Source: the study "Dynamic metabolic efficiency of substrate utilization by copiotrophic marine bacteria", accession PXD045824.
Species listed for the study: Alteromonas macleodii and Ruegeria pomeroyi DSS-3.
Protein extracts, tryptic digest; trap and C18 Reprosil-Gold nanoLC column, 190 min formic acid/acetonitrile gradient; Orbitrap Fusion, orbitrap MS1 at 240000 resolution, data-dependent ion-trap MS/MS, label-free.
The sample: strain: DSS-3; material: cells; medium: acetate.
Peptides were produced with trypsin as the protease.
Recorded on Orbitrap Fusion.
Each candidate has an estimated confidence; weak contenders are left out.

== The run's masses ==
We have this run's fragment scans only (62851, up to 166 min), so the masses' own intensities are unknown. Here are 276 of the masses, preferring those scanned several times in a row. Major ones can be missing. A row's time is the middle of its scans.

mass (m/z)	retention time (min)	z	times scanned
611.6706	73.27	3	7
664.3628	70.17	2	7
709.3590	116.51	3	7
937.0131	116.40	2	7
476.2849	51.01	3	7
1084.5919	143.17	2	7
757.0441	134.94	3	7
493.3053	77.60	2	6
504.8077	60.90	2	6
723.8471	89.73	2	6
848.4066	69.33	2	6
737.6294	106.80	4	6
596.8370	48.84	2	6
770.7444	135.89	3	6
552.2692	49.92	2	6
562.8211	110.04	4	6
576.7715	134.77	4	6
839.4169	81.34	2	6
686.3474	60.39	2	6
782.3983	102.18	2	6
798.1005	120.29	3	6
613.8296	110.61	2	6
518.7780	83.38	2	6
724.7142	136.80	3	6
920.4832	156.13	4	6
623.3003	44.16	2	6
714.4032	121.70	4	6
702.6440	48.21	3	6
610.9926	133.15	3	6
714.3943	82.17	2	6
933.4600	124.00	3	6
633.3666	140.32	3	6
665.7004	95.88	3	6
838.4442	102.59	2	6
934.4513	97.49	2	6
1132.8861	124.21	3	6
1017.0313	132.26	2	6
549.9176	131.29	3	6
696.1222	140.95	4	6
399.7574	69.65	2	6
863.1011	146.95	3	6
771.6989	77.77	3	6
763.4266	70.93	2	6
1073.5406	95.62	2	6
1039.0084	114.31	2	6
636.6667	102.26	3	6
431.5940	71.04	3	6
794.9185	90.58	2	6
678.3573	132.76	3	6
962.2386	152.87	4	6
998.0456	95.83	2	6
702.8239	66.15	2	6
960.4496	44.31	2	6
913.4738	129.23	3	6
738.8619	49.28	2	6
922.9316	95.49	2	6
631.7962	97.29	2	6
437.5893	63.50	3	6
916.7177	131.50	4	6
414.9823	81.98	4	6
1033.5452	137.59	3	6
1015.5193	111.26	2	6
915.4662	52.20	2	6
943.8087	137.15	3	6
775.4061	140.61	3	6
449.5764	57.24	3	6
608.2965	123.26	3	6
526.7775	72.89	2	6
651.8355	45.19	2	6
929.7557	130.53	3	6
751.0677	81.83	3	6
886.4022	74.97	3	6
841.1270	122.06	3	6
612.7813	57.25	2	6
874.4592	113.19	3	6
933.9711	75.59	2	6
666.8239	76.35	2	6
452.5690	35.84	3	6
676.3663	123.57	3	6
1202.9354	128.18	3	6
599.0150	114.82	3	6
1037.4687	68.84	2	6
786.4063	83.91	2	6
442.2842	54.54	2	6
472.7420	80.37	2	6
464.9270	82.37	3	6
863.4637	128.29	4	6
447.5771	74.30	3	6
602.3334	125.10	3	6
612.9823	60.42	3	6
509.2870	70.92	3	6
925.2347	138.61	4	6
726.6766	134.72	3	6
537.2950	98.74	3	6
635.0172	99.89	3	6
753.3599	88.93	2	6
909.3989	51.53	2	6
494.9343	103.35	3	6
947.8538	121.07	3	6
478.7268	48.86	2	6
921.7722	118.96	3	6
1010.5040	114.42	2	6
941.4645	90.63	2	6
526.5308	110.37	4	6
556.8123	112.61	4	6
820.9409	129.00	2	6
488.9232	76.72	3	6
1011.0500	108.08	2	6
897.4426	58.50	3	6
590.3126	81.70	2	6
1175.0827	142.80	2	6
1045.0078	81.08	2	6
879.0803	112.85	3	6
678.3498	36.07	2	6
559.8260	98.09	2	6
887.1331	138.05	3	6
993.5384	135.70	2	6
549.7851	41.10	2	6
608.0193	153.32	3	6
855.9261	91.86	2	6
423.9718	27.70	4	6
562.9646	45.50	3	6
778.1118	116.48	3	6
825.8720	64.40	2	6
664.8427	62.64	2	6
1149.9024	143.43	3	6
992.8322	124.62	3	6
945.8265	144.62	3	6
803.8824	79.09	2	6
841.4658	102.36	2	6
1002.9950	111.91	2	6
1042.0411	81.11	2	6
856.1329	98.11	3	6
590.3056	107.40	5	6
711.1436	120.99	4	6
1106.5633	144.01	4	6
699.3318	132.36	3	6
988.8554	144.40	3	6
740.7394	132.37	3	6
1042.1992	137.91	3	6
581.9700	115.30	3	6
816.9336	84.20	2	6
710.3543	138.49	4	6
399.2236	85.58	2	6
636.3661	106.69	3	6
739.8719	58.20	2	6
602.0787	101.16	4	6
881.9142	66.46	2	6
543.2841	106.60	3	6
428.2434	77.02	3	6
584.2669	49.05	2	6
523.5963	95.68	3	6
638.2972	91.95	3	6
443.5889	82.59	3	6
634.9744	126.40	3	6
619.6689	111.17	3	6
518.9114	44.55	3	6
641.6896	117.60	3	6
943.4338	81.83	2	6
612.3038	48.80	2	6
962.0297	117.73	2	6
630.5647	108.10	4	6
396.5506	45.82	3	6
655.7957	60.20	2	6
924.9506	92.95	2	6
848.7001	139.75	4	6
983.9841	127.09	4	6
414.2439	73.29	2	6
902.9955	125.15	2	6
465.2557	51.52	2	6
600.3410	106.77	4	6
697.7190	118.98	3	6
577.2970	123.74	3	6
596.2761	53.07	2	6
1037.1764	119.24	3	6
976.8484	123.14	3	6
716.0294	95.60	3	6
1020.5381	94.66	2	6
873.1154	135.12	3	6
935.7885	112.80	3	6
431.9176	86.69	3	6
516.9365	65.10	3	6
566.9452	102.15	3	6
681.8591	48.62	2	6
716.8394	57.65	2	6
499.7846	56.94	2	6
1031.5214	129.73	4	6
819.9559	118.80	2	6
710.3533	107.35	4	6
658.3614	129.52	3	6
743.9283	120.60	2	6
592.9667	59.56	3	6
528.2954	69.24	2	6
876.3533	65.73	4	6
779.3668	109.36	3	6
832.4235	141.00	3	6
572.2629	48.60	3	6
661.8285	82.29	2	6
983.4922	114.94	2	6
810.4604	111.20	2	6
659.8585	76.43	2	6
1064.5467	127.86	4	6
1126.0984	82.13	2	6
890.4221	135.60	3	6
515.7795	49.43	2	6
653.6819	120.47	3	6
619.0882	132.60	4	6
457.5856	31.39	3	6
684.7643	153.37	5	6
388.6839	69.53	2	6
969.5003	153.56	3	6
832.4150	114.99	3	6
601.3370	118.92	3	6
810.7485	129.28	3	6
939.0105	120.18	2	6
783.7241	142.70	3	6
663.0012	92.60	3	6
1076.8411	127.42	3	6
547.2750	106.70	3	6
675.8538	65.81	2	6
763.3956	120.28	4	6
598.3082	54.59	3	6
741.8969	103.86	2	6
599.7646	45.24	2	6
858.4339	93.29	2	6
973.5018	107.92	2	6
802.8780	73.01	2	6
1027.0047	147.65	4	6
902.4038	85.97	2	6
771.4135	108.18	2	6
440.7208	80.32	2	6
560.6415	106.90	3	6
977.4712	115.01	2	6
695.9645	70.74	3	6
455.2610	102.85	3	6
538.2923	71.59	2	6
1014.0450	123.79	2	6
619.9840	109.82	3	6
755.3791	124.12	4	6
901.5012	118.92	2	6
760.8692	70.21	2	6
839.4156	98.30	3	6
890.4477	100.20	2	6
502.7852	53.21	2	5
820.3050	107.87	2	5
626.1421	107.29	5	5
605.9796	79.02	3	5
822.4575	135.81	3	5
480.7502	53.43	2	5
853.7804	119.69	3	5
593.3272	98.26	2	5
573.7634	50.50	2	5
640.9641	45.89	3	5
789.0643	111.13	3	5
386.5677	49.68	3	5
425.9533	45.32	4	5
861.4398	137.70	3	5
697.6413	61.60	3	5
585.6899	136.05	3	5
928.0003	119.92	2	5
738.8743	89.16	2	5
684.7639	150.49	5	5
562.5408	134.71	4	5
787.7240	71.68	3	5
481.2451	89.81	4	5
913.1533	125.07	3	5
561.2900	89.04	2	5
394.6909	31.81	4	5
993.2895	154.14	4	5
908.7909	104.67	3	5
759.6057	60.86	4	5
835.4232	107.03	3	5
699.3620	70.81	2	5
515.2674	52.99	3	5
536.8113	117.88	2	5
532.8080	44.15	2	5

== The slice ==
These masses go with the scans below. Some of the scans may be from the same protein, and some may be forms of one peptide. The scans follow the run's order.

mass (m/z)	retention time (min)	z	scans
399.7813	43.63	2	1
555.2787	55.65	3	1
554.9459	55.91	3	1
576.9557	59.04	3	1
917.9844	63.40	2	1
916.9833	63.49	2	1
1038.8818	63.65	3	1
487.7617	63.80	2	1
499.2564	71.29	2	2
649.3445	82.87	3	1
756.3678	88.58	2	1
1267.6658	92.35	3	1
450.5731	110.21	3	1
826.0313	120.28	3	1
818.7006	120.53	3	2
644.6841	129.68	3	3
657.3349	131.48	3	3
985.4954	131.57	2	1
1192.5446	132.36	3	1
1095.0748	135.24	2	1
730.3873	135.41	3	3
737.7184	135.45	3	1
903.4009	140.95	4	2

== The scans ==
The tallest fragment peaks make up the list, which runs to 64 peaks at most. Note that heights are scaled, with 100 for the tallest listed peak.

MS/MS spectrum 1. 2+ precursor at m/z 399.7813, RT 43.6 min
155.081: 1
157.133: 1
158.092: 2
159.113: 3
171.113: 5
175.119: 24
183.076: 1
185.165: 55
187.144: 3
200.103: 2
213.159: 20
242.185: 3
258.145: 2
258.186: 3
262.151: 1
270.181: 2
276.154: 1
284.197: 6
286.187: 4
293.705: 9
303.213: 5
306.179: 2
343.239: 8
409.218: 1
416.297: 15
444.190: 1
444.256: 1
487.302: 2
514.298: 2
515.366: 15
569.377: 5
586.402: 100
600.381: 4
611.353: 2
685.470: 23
Proposed peptide: IVAVLKR
How sure: 0.99
Close rivals: none close
Assigned peaks: 158.092 y1-NH3; 171.113 int(VA); 175.119 y1; 185.165 a2; 213.159 b2; 242.185 int(LK); 258.186 y4 2+; 270.181 int(VAV); 284.197 b3; 286.187 y2-NH3; 293.705 y5 2+; 303.213 y2; 343.239 y6 2+; 416.297 y3; 515.366 y4; 569.377 y5-NH3; 586.402 y5; 685.470 y6

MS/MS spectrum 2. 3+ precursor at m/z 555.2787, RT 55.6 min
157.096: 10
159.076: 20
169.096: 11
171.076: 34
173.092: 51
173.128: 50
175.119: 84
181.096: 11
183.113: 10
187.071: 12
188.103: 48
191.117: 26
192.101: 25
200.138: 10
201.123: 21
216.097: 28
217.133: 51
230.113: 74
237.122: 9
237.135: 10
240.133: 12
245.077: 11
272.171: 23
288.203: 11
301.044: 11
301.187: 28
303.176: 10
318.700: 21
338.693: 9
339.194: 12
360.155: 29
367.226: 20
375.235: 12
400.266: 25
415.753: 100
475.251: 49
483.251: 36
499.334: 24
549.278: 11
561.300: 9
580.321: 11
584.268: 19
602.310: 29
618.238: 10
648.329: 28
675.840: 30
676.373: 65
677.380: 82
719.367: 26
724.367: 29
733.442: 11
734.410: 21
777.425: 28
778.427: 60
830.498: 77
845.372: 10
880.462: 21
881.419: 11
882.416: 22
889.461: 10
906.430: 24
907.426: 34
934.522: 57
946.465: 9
Proposed peptide: NTPFDEEPPHVKPR with an M+1 precursor
How sure: 0.99
Close rivals: none close
Assigned peaks: 175.119 y1; 188.103 a2; 216.097 b2; 272.171 y2; 318.700 y5 2+; 360.155 int(PFD); 367.226 y6 2+; 400.266 y3; 415.753 y7 2+; 483.251 y12 3+; 499.334 y4; 602.310 y10 2+; 618.238 int(PFDEE); 675.840 y11 2+; 724.367 y12 2+; 733.442 y6; 830.498 y7

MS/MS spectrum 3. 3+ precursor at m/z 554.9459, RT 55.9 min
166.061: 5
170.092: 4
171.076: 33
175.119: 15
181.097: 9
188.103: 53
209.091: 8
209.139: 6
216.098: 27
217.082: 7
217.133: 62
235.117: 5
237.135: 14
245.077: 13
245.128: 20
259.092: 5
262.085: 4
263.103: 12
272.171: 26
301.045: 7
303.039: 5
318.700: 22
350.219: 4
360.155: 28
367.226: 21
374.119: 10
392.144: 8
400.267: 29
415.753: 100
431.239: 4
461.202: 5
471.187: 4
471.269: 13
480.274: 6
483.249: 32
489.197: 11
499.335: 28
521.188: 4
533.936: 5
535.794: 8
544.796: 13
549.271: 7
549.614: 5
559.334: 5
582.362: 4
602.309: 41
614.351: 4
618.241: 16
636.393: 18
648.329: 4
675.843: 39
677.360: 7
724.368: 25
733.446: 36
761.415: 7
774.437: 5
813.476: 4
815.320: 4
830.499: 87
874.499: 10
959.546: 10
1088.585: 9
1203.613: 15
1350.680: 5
Proposed peptide: NTPFDEEPPHVKPR
How sure: 0.99
Close rivals: none close
Assigned peaks: 175.119 y1; 188.103 a2; 209.139 int(HV-CO); 216.098 b2; 217.082 int(DE-CO); 217.133 int(PF-CO); 235.117 int(PH); 237.135 int(HV); 245.077 int(DE); 245.128 int(PF); 259.092 int(EE); 263.103 int(FD); 272.171 y2; 318.700 y5 2+; 360.155 int(PFD); 367.226 y6 2+; 374.119 int(DEE); 392.144 int(FDE); 400.267 y3; 415.753 y7 2+; 431.239 int(PPHV); 461.202 int(TPFD); 471.269 y8-H2O 2+; 480.274 y8 2+; 483.249 y12 3+; 489.197 int(PFDE); 499.335 y4; 521.188 int(FDEE); 535.794 y9-H2O 2+; 544.796 y9 2+; 549.271 precursor-NH3 3+; 559.334 int(PPHVK); 602.309 y10 2+; 618.241 int(PFDEE); 636.393 y5; 675.843 y11 2+; 724.368 y12 2+; 733.446 y6; 813.476 y7-NH3; 815.320 b7-H2O; 830.499 y7; 959.546 y8; 1088.585 y9; 1203.613 y10; 1350.680 y11

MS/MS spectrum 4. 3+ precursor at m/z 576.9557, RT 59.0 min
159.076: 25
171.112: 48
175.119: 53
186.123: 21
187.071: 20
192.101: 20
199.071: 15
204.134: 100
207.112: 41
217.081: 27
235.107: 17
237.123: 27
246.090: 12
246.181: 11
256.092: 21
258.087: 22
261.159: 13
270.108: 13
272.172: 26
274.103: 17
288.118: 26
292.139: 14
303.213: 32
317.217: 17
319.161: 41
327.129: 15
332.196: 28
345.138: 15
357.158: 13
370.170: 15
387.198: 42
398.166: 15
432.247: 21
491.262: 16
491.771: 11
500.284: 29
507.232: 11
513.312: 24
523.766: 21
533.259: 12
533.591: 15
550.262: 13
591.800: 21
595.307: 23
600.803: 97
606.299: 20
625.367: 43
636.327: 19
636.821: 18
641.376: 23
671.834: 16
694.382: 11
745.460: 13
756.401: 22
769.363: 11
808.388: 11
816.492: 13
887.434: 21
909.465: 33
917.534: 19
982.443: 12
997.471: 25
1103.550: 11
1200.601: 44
Proposed peptide: LGTDAAPGHSQVYLDGK
How sure: 0.99
Close rivals: none close
Assigned peaks: 171.112 b2; 186.123 y2-H2O; 204.134 y2; 256.092 int(GTD-H2O); 270.108 int(TDA-H2O); 274.103 int(GTD); 288.118 int(TDA); 292.139 int(PGH); 319.161 y3; 345.138 int(GTDA); 432.247 y4; 507.232 int(PGHSQ); 523.766 y9 2+; 591.800 y11-H2O 2+; 595.307 y5; 600.803 y11 2+; 606.299 int(PGHSQV); 636.327 y12 2+; 671.834 y13 2+; 694.382 y6; 808.388 y16 2+; 909.465 y8; 1103.550 y10; 1200.601 y11
Probable second peptide in the scan: YTMDGAPIQR/2 at m/z 576.28, with 175.119 y1; 513.312 y4; 641.376 y6; 756.401 y7; 887.434 y8

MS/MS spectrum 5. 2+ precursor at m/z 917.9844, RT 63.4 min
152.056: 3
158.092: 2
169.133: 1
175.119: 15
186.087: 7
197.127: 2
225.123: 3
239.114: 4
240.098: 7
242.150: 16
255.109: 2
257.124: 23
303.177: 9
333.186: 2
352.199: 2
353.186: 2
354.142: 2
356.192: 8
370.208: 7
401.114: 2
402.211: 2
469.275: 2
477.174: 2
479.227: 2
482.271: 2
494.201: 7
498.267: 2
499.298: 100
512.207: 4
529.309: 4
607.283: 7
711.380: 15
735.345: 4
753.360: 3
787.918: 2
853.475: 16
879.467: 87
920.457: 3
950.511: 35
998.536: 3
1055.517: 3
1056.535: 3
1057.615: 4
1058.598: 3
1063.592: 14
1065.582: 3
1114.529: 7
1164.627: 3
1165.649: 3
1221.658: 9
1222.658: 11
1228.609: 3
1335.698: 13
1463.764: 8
Proposed peptide: LQQQNGTLAPAPDPVGAR with an M+2 precursor
How sure: 0.99
Close rivals: none close
Assigned peaks: 158.092 y1-NH3; 169.133 int(PV-CO); 175.119 y1; 197.127 int(PV); 225.123 b2-NH3; 242.150 b2; 257.124 int(QQ); 303.177 y3; 352.199 b3-H2O; 353.186 b3-NH3; 370.208 b3; 482.271 y5-NH3; 498.267 b4; 499.298 y5; 711.380 y7; 879.467 y9; 950.511 y10; 1063.592 y11; 1164.627 y12; 1221.658 y13; 1222.658 y13 iso1; 1335.698 y14; 1463.764 y15

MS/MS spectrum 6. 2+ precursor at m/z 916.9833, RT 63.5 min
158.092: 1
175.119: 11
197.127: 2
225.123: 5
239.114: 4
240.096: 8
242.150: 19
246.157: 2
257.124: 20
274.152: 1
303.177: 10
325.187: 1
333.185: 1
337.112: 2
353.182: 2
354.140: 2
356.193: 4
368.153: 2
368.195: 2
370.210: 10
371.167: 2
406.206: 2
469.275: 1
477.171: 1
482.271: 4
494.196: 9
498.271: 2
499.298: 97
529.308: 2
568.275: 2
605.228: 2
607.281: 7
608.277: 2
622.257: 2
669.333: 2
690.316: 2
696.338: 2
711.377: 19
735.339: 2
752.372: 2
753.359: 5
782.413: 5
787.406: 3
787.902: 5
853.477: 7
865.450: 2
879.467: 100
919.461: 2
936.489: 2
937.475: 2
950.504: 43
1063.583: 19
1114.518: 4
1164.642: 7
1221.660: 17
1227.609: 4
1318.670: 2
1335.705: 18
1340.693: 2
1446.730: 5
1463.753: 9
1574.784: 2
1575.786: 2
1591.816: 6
Proposed peptide: LQQQNGTLAPAPDPVGAR
How sure: 0.99
Close rivals: none close
Assigned peaks: 158.092 y1-NH3; 175.119 y1; 197.127 int(PV); 225.123 b2-NH3; 242.150 b2; 246.157 y2; 257.124 int(QQ); 303.177 y3; 325.187 int(PVGA); 353.182 b3-NH3; 370.210 b3; 371.167 int(QQN); 482.271 y5-NH3; 498.271 b4; 499.298 y5; 669.333 b6; 711.377 y7; 752.372 b7-H2O; 753.359 b7-NH3; 782.413 y8; 787.406 y16-H2O 2+; 787.902 y16-NH3 2+; 865.450 b8-H2O; 879.467 y9; 936.489 b9-H2O; 937.475 b9-NH3; 950.504 y10; 1063.583 y11; 1164.642 y12; 1221.660 y13; 1318.670 y14-NH3; 1335.705 y14; 1446.730 y15-NH3; 1463.753 y15; 1574.784 y16-NH3; 1575.786 y16-NH3 iso1; 1591.816 y16

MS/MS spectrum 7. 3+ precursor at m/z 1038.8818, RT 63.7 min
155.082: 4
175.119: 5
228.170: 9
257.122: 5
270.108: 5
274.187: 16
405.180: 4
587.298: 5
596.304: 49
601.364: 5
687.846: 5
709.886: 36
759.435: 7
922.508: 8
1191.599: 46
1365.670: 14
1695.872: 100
Proposed peptide: unassigned

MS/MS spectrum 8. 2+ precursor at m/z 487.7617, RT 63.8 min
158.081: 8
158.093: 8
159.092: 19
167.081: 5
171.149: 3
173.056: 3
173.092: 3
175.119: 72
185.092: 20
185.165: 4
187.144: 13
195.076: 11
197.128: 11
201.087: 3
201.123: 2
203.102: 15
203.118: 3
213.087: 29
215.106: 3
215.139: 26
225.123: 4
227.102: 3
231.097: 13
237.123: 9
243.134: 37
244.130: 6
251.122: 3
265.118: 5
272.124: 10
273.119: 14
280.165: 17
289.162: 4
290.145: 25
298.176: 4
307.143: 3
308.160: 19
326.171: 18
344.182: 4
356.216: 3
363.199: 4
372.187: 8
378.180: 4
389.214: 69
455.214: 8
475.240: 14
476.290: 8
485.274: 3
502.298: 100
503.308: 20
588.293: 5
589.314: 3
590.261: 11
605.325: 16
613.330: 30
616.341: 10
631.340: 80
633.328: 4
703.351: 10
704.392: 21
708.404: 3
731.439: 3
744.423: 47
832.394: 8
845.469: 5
Proposed peptide: ETLEIVDR
How sure: 0.99
Close rivals: none close
Assigned peaks: 158.093 y1-NH3; 175.119 y1; 187.144 int(TL-CO); 197.128 int(TL-H2O); 203.102 a2; 213.087 b2-H2O; 215.139 int(TL); 225.123 int(LE-H2O); 231.097 b2; 243.134 int(LE); 273.119 y2-NH3; 290.145 y2; 326.171 b3-H2O; 344.182 b3; 356.216 int(LEI); 372.187 y3-NH3; 389.214 y3; 455.214 b4-H2O; 485.274 y4-NH3; 502.298 y4; 613.330 y5-H2O; 631.340 y5; 744.423 y6; 845.469 y7
Probable second peptide in the scan: AAELDWNR/2 at m/z 487.74, with 272.124 b3; 289.162 y2; 475.240 y3; 703.351 y5; 832.394 y6

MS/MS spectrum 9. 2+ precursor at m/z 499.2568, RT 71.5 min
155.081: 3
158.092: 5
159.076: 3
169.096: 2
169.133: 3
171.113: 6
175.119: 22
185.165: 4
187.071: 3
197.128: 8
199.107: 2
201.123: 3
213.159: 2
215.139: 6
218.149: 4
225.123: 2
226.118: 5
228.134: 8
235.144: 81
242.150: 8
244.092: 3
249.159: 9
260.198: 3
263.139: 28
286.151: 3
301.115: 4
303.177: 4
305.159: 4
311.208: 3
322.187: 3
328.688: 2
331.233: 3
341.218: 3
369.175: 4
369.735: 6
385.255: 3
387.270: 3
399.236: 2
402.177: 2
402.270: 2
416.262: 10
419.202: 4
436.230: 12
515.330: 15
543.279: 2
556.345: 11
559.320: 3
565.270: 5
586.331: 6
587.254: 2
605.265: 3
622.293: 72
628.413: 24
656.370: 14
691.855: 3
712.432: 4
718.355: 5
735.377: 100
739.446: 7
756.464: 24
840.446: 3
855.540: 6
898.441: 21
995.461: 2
Proposed peptide: VYLGENFR
How sure: 0.99
Close rivals: none close
Assigned peaks: 158.092 y1-NH3; 159.076 int(GE-CO); 171.113 int(LG); 175.119 y1; 187.071 int(GE); 235.144 a2; 244.092 int(EN); 263.139 b2; 301.115 int(GEN); 305.159 y2-NH3; 322.187 y2; 419.202 y3-NH3; 436.230 y3; 565.270 y4; 605.265 y5-NH3; 622.293 y5; 718.355 y6-NH3; 735.377 y6; 898.441 y7
Probable second peptide in the scan: TPVKDIEGVGPALAK/3 at m/z 498.96, with 199.107 b2; 218.149 y2; 331.233 y3; 402.270 y4; 556.345 y6; 712.432 y8; 840.446 b8

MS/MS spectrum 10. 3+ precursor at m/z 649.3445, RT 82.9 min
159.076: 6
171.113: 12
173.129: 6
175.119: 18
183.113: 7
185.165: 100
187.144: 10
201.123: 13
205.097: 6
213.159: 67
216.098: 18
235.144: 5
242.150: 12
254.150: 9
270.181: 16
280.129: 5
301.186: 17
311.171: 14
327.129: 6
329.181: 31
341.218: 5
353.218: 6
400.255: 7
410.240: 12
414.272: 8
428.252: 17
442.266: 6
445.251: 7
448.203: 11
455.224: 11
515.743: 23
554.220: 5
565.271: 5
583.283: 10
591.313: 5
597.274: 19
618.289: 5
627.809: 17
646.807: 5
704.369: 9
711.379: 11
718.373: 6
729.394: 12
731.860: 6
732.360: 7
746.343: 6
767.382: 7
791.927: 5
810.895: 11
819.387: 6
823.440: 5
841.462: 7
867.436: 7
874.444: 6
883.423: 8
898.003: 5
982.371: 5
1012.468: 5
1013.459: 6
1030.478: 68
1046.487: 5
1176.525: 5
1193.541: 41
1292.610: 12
Proposed peptide: LVISAGLVYPNDKQKGDE
How sure: 0.99
Close rivals: none close
Assigned peaks: 159.076 int(SA); 171.113 int(GL); 173.129 int(IS-CO); 183.113 int(IS-H2O); 185.165 a2; 201.123 int(IS); 213.159 b2; 216.098 int(SAG); 242.150 int(AGL); 270.181 int(GLV); 327.129 int(PND); 329.181 int(ISAG); 341.218 int(AGLV); 448.203 y4; 455.224 int(PNDK); 515.743 y9 2+; 583.283 int(PNDKQ); 597.274 y10 2+; 646.807 y11 2+; 711.379 int(PNDKQK); 731.860 y13 2+; 732.360 y13 2+ iso1; 767.382 y14 2+; 810.895 y15 2+; 819.387 y7; 867.436 y16 2+; 1012.468 y9-H2O; 1013.459 y9-NH3; 1030.478 y9; 1176.525 y10-NH3; 1193.541 y10; 1292.610 y11

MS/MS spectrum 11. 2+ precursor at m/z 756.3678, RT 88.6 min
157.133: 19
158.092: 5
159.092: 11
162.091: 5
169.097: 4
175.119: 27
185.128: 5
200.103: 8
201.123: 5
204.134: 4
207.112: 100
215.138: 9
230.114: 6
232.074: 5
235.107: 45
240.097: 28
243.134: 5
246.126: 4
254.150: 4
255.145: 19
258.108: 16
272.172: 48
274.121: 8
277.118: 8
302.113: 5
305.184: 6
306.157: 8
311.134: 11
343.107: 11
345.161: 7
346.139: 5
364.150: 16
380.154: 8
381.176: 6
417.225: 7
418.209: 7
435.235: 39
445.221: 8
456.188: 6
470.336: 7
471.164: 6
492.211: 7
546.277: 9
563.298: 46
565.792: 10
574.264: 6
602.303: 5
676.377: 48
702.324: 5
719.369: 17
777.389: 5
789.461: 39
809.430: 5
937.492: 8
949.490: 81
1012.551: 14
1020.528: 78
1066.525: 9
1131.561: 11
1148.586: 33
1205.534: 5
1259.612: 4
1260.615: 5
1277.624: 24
Proposed peptide: SFEQAC[Carbamidomethyl]LIQYPR
How sure: 0.99
Close rivals: none close
Assigned peaks: 158.092 y1-NH3; 175.119 y1; 200.103 int(QA); 207.112 a2; 230.114 int(EQ-CO); 232.074 int(AC[Carbamidomethyl]); 235.107 b2; 240.097 int(EQ-H2O); 246.126 int(C[Carbamidomethyl]L-CO); 255.145 y2-NH3; 258.108 int(EQ); 272.172 y2; 274.121 int(C[Carbamidomethyl]L); 277.118 int(FE); 345.161 int(AC[Carbamidomethyl]L); 346.139 b3-H2O; 364.150 b3; 417.225 y3-H2O; 418.209 y3-NH3; 435.235 y3; 492.211 b4; 563.298 y4; 676.377 y5; 789.461 y6; 949.490 y7; 1020.528 y8; 1131.561 y9-NH3; 1148.586 y9; 1259.612 y10-H2O; 1260.615 y10-H2O iso1; 1277.624 y10

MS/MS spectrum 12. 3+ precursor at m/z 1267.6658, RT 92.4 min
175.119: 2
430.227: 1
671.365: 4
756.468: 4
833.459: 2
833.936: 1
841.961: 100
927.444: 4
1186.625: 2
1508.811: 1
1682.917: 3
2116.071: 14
Proposed peptide: no confident match

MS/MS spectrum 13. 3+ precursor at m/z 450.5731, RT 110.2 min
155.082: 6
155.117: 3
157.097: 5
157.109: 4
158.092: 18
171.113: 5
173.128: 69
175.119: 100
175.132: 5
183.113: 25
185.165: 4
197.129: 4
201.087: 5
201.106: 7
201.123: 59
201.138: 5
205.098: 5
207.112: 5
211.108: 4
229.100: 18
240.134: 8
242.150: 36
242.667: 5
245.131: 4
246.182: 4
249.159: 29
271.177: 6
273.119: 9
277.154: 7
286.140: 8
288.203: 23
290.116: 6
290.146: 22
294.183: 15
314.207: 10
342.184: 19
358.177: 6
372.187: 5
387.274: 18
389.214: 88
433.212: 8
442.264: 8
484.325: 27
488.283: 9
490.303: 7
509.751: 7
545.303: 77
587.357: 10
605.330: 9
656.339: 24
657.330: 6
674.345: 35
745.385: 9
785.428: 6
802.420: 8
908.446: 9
Proposed peptide: SLIQYAEGVVDR
How sure: 0.99
Close rivals: none close
Assigned peaks: 157.097 int(GV); 157.109 y1-H2O; 158.092 y1-NH3; 173.128 a2; 175.119 y1; 183.113 b2-H2O; 201.087 int(AE); 201.123 b2; 242.150 int(IQ); 273.119 y2-NH3; 286.140 int(EGV); 290.146 y2; 314.207 b3; 372.187 y3-NH3; 389.214 y3; 442.264 b4; 488.283 y4; 509.751 y9-H2O 2+; 545.303 y5; 605.330 b5; 656.339 y6-H2O; 674.345 y6; 745.385 y7; 908.446 y8

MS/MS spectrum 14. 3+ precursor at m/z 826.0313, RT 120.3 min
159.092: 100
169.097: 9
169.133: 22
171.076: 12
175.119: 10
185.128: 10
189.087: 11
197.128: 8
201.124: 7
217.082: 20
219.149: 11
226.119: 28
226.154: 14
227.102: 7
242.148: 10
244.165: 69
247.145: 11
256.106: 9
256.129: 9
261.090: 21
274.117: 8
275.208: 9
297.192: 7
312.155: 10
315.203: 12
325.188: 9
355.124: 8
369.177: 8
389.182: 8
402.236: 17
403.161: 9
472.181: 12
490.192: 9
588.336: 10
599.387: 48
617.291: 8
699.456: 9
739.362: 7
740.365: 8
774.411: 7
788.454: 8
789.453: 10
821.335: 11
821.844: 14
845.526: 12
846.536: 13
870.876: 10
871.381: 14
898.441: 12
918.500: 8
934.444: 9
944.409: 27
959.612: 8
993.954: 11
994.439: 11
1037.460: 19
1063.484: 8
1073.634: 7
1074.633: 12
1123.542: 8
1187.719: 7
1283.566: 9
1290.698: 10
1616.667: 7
Proposed peptide: TDWSVFVEDNPTEC[Carbamidomethyl]WSVSAPK with a sodium ion in place of a proton (+21.982 Da) (unlocalised)
How sure: 0.90
Close rivals: none close
Assigned peaks: 159.092 W immonium; 169.097 int(AP); 189.087 a2; 217.082 b2; 219.149 int(VF-CO); 226.154 y2-H2O; 242.148 y5-H2O 2+; 244.165 y2; 247.145 int(VF); 256.106 int(WS-H2O); 256.129 int(SAP); 274.117 int(WS); 297.192 y3-H2O; 315.203 y3; 402.236 y4; 403.161 b3; 472.181 b4-H2O; 490.192 b4; 588.336 y6; 774.411 y7; 821.335 y14 2+; 821.844 y14 2+ iso1; 870.876 y15 2+; 871.381 y15 2+ iso1; 934.444 y8; 944.409 y16 2+; 993.954 y17 2+; 1037.460 y18 2+; 1283.566 y11

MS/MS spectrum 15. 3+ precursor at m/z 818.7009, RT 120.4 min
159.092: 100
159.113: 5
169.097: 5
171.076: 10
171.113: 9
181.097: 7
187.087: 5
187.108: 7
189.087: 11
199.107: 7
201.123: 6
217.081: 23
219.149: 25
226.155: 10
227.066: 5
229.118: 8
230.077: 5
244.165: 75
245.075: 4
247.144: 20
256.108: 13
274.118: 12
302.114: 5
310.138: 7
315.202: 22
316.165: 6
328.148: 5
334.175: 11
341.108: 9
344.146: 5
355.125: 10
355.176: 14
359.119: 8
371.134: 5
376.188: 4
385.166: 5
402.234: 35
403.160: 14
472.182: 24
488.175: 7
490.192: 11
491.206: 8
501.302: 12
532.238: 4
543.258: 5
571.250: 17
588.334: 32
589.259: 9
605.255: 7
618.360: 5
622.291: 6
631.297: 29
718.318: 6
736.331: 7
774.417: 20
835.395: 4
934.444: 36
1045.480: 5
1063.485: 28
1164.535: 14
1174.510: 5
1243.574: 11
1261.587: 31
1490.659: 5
Against scan 14, this peptide measures about 21.99 Da lighter. The peaks in common include scan 14's b3, b4, y2, y3, y4, y6, y7 and y8. Moved by the same mass: that scan's y11 to 1261.587.
Proposed peptide: TDWSVFVEDNPTEC[Carbamidomethyl]WSVSAPK
How sure: 0.99
Close rivals: none close
Assigned peaks: 159.092 W immonium; 159.113 int(SV-CO); 169.097 int(AP); 171.113 int(PT-CO); 181.097 int(PT-H2O); 187.108 int(SV); 189.087 a2; 199.107 int(PT); 201.123 int(VE-CO); 217.081 b2; 219.149 int(VF-CO); 226.155 y2-H2O; 227.066 int(ED-H2O); 229.118 int(VE); 230.077 int(DN); 244.165 y2; 245.075 int(ED); 247.144 int(VF); 256.108 int(WS-H2O); 274.118 int(WS); 302.114 int(DW); 310.138 int(PTE-H2O); 315.202 y3; 316.165 int(SVF-H2O); 328.148 int(PTE); 334.175 int(SVF); 341.108 int(EDN-H2O); 344.146 int(VED); 359.119 int(EDN); 376.188 int(FVE); 402.234 y4; 403.160 b3; 472.182 b4-H2O; 490.192 b4; 501.302 y5; 571.250 b5-H2O; 588.334 y6; 589.259 b5; 622.291 y11-H2O 2+; 631.297 y11 2+; 718.318 b6-H2O; 736.331 b6; 774.417 y7; 835.395 b7; 934.444 y8; 1045.480 y9-H2O; 1063.485 y9; 1164.535 y10; 1243.574 y11-H2O; 1261.587 y11; 1490.659 y13

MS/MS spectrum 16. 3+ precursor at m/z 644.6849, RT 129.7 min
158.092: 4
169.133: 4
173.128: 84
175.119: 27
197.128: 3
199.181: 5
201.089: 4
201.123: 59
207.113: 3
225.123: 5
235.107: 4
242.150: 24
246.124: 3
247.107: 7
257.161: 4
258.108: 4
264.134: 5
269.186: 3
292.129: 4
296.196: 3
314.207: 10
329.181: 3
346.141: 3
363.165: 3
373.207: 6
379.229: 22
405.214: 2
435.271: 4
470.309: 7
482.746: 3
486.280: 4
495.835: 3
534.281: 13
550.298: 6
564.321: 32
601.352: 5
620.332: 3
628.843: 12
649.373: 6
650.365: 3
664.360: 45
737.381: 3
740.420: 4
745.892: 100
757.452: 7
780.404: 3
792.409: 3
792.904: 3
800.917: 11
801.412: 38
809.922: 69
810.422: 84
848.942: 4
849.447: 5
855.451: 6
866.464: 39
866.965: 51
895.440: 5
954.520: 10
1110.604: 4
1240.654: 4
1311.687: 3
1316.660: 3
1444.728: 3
Against scan 13, the neutral mass is about 582.34 Da heavier. The peaks in common include that scan's b2, b3 and y1.
Proposed peptide: SLIQYAEGVVDRMPVVR
How sure: 0.99
Close rivals: none close
Assigned peaks: 158.092 y1-NH3; 169.133 int(PV-CO); 173.128 a2; 175.119 y1; 197.128 int(PV); 201.089 int(AE); 201.123 b2; 207.113 int(YA-CO); 235.107 int(YA); 242.150 int(IQ); 257.161 y2-NH3; 258.108 int(AEG); 264.134 int(QY-CO); 292.129 int(QY); 296.196 b3-H2O; 314.207 b3; 363.165 int(QYA); 379.229 y6 2+; 405.214 int(IQY); 470.309 y4; 486.280 y8 2+; 564.321 y10 2+; 601.352 y5; 620.332 y11-NH3 2+; 628.843 y11 2+; 664.360 y12 2+; 737.381 y13-NH3 2+; 740.420 y6-NH3; 745.892 y13 2+; 757.452 y6; 780.404 b14 2+; 800.917 y14-H2O 2+; 801.412 y14-NH3 2+; 809.922 y14 2+; 810.422 y14 2+ iso1; 855.451 y7-NH3; 866.464 y15 2+; 866.965 y15 2+ iso1; 954.520 y8-NH3; 1110.604 y10-NH3; 1444.728 b13-H2O

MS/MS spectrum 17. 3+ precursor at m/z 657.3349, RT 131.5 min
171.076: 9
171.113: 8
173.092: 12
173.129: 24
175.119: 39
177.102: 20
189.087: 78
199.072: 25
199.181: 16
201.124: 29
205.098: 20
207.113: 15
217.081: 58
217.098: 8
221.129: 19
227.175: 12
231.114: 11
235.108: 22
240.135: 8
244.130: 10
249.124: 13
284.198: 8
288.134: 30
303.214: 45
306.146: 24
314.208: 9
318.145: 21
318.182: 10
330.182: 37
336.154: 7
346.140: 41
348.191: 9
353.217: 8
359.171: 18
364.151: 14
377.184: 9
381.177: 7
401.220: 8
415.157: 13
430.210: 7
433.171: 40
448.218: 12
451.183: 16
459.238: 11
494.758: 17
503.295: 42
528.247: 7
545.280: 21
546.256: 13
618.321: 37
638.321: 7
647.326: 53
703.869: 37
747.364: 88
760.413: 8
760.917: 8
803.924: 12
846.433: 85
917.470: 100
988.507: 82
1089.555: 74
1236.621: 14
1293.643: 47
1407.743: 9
Proposed peptide: DTFSLLGFTAAVEDAEKR
How sure: 0.99
Close rivals: none close
Assigned peaks: 171.113 int(LG); 173.092 int(TA); 173.129 int(SL-CO); 175.119 y1; 177.102 int(GF-CO); 189.087 a2; 199.072 b2-H2O; 199.181 int(LL-CO); 201.124 int(SL); 205.098 int(GF); 207.113 int(FS-CO); 217.081 b2; 217.098 int(FS-H2O); 221.129 int(TF-CO); 227.175 int(LL); 231.114 int(TF-H2O); 235.108 int(FS); 244.130 int(TAA); 249.124 int(TF); 284.198 int(LLG); 288.134 int(GFT-H2O); 303.214 y2; 306.146 int(GFT); 314.208 int(SLL); 318.182 int(LGF); 330.182 int(FSL-H2O); 336.154 a3; 346.140 b3-H2O; 348.191 int(FSL); 364.151 b3; 377.184 int(GFTA); 433.171 b4-H2O; 451.183 b4; 459.238 y8 2+; 494.758 y9 2+; 503.295 y4; 545.280 y10 2+; 546.256 b5-H2O; 618.321 y5; 638.321 y12-H2O 2+; 647.326 y12 2+; 703.869 y13 2+; 747.364 y6; 760.413 y14 2+; 760.917 y14 2+ iso1; 803.924 y15 2+; 846.433 y7; 917.470 y8; 988.507 y9; 1089.555 y10; 1236.621 y11; 1293.643 y12

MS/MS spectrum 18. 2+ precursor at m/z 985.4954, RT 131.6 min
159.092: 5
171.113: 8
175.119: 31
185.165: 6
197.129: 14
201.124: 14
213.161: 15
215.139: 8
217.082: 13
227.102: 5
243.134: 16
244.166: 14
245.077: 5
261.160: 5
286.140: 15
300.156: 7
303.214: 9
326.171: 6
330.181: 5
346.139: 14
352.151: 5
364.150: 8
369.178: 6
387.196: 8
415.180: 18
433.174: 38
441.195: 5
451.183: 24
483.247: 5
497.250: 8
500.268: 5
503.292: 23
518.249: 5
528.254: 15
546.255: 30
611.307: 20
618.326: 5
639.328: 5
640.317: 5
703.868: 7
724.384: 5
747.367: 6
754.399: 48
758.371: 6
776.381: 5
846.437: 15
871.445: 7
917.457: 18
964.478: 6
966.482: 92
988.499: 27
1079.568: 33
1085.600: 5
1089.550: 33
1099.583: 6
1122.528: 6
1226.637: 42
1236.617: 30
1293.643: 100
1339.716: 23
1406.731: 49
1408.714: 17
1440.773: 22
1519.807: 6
Same neutral mass as scan 17, at another charge and at about the same time. The peaks in common include that scan's y6, y7, y8, y9, y10, y11, y12 and y13 2+.
Proposed peptide: DTFSLLGFTAAVEDAEKR
How sure: 0.99
Close rivals: none close
Assigned peaks: 175.119 y1; 201.124 int(SL); 217.082 b2; 245.077 int(ED); 300.156 int(AVE); 303.214 y2; 346.139 b3-H2O; 364.150 b3; 433.174 b4-H2O; 451.183 b4; 503.292 y4; 546.255 b5-H2O; 618.326 y5; 703.868 y13 2+; 747.367 y6; 846.437 y7; 917.457 y8; 964.478 b9-H2O; 988.499 y9; 1089.550 y10; 1236.617 y11; 1293.643 y12; 1406.731 y13; 1519.807 y14
Probable second peptide in the scan: LGDELTLFIPDQRPWAP/2 at m/z 984.51, with 171.113 b2; 286.140 b3; 415.180 b4; 754.399 y6; 966.482 y8; 1079.568 y9; 1226.637 y10; 1339.716 y11; 1440.773 y12

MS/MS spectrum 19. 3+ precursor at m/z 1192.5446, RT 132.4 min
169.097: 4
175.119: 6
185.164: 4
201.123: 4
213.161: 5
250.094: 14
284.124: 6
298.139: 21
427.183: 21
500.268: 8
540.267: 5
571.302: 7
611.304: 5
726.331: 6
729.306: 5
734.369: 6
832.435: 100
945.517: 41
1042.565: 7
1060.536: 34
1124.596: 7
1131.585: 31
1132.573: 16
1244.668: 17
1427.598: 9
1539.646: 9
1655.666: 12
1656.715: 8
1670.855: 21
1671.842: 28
Proposed peptide: unassigned

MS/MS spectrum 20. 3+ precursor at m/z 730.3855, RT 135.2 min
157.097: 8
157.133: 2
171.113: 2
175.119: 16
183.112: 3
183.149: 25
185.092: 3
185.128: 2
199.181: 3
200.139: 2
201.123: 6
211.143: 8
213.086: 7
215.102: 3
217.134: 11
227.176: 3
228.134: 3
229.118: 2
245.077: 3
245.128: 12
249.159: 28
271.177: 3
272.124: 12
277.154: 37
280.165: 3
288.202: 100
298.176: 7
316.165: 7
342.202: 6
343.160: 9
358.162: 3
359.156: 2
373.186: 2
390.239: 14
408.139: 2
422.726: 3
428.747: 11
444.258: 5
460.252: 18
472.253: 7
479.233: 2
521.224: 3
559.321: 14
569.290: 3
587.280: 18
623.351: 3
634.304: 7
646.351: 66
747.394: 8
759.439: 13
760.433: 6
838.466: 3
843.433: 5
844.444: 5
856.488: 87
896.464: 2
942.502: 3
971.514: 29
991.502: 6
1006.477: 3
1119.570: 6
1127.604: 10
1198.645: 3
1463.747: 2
Proposed peptide: YLLLDEPFAGVDPISVGDIR
How sure: 0.99
Close rivals: none close
Assigned peaks: 157.097 int(GV); 175.119 y1; 183.112 int(IS-H2O); 183.149 int(PI-CO); 185.092 int(DP-CO); 199.181 int(LL-CO); 201.123 int(IS); 211.143 int(PI); 213.086 int(DP); 215.102 int(VD); 217.134 int(PF-CO); 227.176 int(LL); 228.134 int(AGV); 229.118 int(LD); 245.077 int(DE); 245.128 int(PF); 249.159 a2; 271.177 y2-NH3; 272.124 int(GVD); 277.154 b2; 280.165 y5 2+; 288.202 y2; 298.176 int(PIS); 316.165 int(PFA); 342.202 int(LLD); 343.160 int(AGVD); 358.162 int(LDE); 359.156 int(SVGD); 373.186 int(PFAG); 390.239 b3; 428.747 y8 2+; 460.252 y4; 472.253 int(PFAGV); 559.321 y5; 569.290 int(PISVGD); 587.280 int(PFAGVD); 646.351 y6; 747.394 b6; 759.439 y7; 844.444 b7; 856.488 y8; 971.514 y9; 1119.570 b10; 1127.604 y11; 1198.645 y12

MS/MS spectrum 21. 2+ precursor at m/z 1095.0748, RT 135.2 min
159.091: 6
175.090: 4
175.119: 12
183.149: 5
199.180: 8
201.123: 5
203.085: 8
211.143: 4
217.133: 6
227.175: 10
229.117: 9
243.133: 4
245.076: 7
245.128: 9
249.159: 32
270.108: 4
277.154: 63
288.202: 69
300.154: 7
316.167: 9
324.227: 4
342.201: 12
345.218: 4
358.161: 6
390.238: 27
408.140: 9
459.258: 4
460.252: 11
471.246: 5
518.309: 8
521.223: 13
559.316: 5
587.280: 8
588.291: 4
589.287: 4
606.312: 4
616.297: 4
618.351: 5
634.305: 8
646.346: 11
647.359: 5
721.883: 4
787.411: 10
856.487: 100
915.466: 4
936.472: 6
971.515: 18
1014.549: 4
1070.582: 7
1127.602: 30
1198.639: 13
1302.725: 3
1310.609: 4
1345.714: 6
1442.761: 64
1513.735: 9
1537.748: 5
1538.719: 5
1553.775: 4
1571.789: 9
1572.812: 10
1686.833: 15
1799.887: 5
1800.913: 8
The same neutral mass as scan 20, in a different charge state and at about the same time. The peaks in common include scan 20's y2, y4, y5, y6, y8, y9, y11 and y12.
Proposed peptide: YLLLDEPFAGVDPISVGDIR
How sure: 0.99
Close rivals: none close
Assigned peaks: 175.119 y1; 183.149 int(PI-CO); 199.180 int(LL-CO); 201.123 int(IS); 211.143 int(PI); 217.133 int(PF-CO); 227.175 int(LL); 229.117 int(LD); 245.076 int(DE); 245.128 int(PF); 249.159 a2; 277.154 b2; 288.202 y2; 316.167 int(PFA); 342.201 int(LLD); 358.161 int(LDE); 390.238 b3; 460.252 y4; 471.246 int(LLDE); 559.316 y5; 587.280 int(PFAGVD); 618.351 b5; 646.346 y6; 721.883 y14 2+; 856.487 y8; 971.515 y9; 1070.582 y10; 1127.602 y11; 1198.639 y12; 1345.714 y13; 1442.761 y14; 1571.789 y15; 1686.833 y16

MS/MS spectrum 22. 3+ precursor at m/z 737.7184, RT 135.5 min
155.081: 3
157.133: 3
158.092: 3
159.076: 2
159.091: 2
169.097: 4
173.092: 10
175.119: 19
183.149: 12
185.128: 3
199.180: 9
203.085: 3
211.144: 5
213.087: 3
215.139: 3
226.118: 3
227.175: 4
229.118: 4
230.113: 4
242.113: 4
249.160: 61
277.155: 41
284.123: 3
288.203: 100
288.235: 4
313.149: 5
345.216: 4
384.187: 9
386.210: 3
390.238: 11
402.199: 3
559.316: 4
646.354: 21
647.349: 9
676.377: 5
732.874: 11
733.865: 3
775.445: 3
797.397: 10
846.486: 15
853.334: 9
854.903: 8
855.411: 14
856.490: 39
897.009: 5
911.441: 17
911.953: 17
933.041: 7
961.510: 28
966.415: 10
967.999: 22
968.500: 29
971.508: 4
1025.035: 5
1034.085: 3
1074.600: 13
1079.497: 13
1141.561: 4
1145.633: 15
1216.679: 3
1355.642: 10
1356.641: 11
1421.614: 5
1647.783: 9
Relative to scan 21, the neutral mass is about 22.00 Da heavier. Recurring here: that scan's b2, b3, y1, y2, y5, y6, y8 and y9.
Proposed peptide: YLLLDEPFAGVDPISVGDIR and a sodium ion in place of a proton (+21.982 Da), position not fixed by the fragments
How sure: 0.90
Close rivals: none close
Assigned peaks: 158.092 y1-NH3; 175.119 y1; 183.149 int(PI-CO); 199.180 int(LL-CO); 211.144 int(PI); 213.087 int(DP); 227.175 int(LL); 229.118 int(LD); 249.160 a2; 277.155 b2; 288.203 y2; 386.210 y3-NH3; 390.238 b3; 559.316 y5; 646.354 y6; 797.397 y15 2+; 854.903 y16 2+; 855.411 y16 2+ iso1; 856.490 y8; 911.441 y17 2+; 967.999 y18 2+; 968.500 y18 2+ iso1; 971.508 y9; 1141.561 b10; 1355.642 b12; 1356.641 b12 iso1

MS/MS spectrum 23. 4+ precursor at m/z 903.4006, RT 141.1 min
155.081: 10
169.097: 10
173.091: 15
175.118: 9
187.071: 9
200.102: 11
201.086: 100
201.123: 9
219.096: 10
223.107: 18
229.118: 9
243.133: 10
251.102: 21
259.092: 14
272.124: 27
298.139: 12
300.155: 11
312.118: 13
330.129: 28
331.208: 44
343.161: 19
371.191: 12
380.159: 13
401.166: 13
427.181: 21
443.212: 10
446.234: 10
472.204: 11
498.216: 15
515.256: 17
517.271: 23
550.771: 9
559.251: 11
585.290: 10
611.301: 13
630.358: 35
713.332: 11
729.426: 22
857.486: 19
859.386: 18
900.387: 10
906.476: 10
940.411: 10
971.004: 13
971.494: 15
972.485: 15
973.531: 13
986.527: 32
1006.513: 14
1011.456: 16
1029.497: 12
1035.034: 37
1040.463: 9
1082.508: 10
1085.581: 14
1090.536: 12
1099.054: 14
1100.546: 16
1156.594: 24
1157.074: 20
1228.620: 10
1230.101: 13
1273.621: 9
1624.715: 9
Proposed peptide: no confident match
Several fragments fit a peptide of similar m/z: YSFDQGAEADRLEAAVEQVLADGVR/3 at m/z 903.77, with 175.118 y1; 251.102 b2; 331.208 y3; 446.234 y4; 517.271 y5; 630.358 y6; 729.426 y7; 857.486 y8; 986.527 y9; 1624.715 b15

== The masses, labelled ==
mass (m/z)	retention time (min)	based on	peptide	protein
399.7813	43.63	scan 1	IVAVLKR	Invasion associated family protein (Q5LN64)
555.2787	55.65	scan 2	NTPFDEEPPHVKPR with an M+1 precursor	DUF502 domain-containing protein (Q5LRR3)
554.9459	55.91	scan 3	NTPFDEEPPHVKPR	DUF502 domain-containing protein (Q5LRR3)
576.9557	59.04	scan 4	LGTDAAPGHSQVYLDGK	Uncharacterized protein (Q5LT82)
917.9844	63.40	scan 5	LQQQNGTLAPAPDPVGAR with an M+2 precursor	Uncharacterized protein (Q5LT82)
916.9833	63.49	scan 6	LQQQNGTLAPAPDPVGAR	Uncharacterized protein (Q5LT82)
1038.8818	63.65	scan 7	unlabelled	-
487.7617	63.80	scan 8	ETLEIVDR	Lipopolysaccharide export system ATP-binding protein LptB (Q5LWN2)
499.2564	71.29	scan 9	VYLGENFR	Lipopolysaccharide export system ATP-binding protein LptB (Q5LWN2)
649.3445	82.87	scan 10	LVISAGLVYPNDKQKGDE	DUF502 domain-containing protein (Q5LRR3)
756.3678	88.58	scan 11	SFEQAC[Carbamidomethyl]LIQYPR	DUF502 domain-containing protein (Q5LRR3)
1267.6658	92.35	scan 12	unlabelled	-
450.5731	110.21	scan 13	SLIQYAEGVVDR	DUF502 domain-containing protein (Q5LRR3)
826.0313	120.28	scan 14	TDWSVFVEDNPTEC[Carbamidomethyl]WSVSAPK, carrying a sodium ion in place of a proton (+21.982 Da) at an undetermined site	Invasion associated family protein (Q5LN64)
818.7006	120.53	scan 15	TDWSVFVEDNPTEC[Carbamidomethyl]WSVSAPK	Invasion associated family protein (Q5LN64)
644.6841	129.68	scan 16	SLIQYAEGVVDRMPVVR	DUF502 domain-containing protein (Q5LRR3)
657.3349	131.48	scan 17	DTFSLLGFTAAVEDAEKR	Invasion associated family protein (Q5LN64)
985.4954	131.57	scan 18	DTFSLLGFTAAVEDAEKR	Invasion associated family protein (Q5LN64)
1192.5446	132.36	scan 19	unlabelled	-
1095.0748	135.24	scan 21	YLLLDEPFAGVDPISVGDIR	Lipopolysaccharide export system ATP-binding protein LptB (Q5LWN2)
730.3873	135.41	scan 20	YLLLDEPFAGVDPISVGDIR	Lipopolysaccharide export system ATP-binding protein LptB (Q5LWN2)
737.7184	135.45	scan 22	YLLLDEPFAGVDPISVGDIR plus a sodium ion in place of a proton (+21.982 Da), site not determined	Lipopolysaccharide export system ATP-binding protein LptB (Q5LWN2)
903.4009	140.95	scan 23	unlabelled	-

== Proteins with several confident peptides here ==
- Scans 1, 14, 15, 17 and 18: 3 peptides of Invasion associated family protein (SPO3348, Q5LN64). These scans cover residues 38-58, 135-141 and 159-176 of its 179 residues.
- Scans 2, 3, 10, 11, 13 and 16: 5 peptides of DUF502 domain-containing protein (SPO2062, Q5LRR3). These scans cover residues 2-15, 96-112, 132-143 and 207-224 of its 224 residues.
- Scans 4, 5 and 6: 2 peptides of Uncharacterized protein (SPO1532, Q5LT82). These scans cover residues 41-58 and 170-186 of its 235 residues.
- Scans 8, 9, 20, 21 and 22: 3 peptides of Lipopolysaccharide export system ATP-binding protein LptB (SPO0079, Q5LWN2). These scans cover residues 168-187, 209-216 and 243-250 of its 252 residues.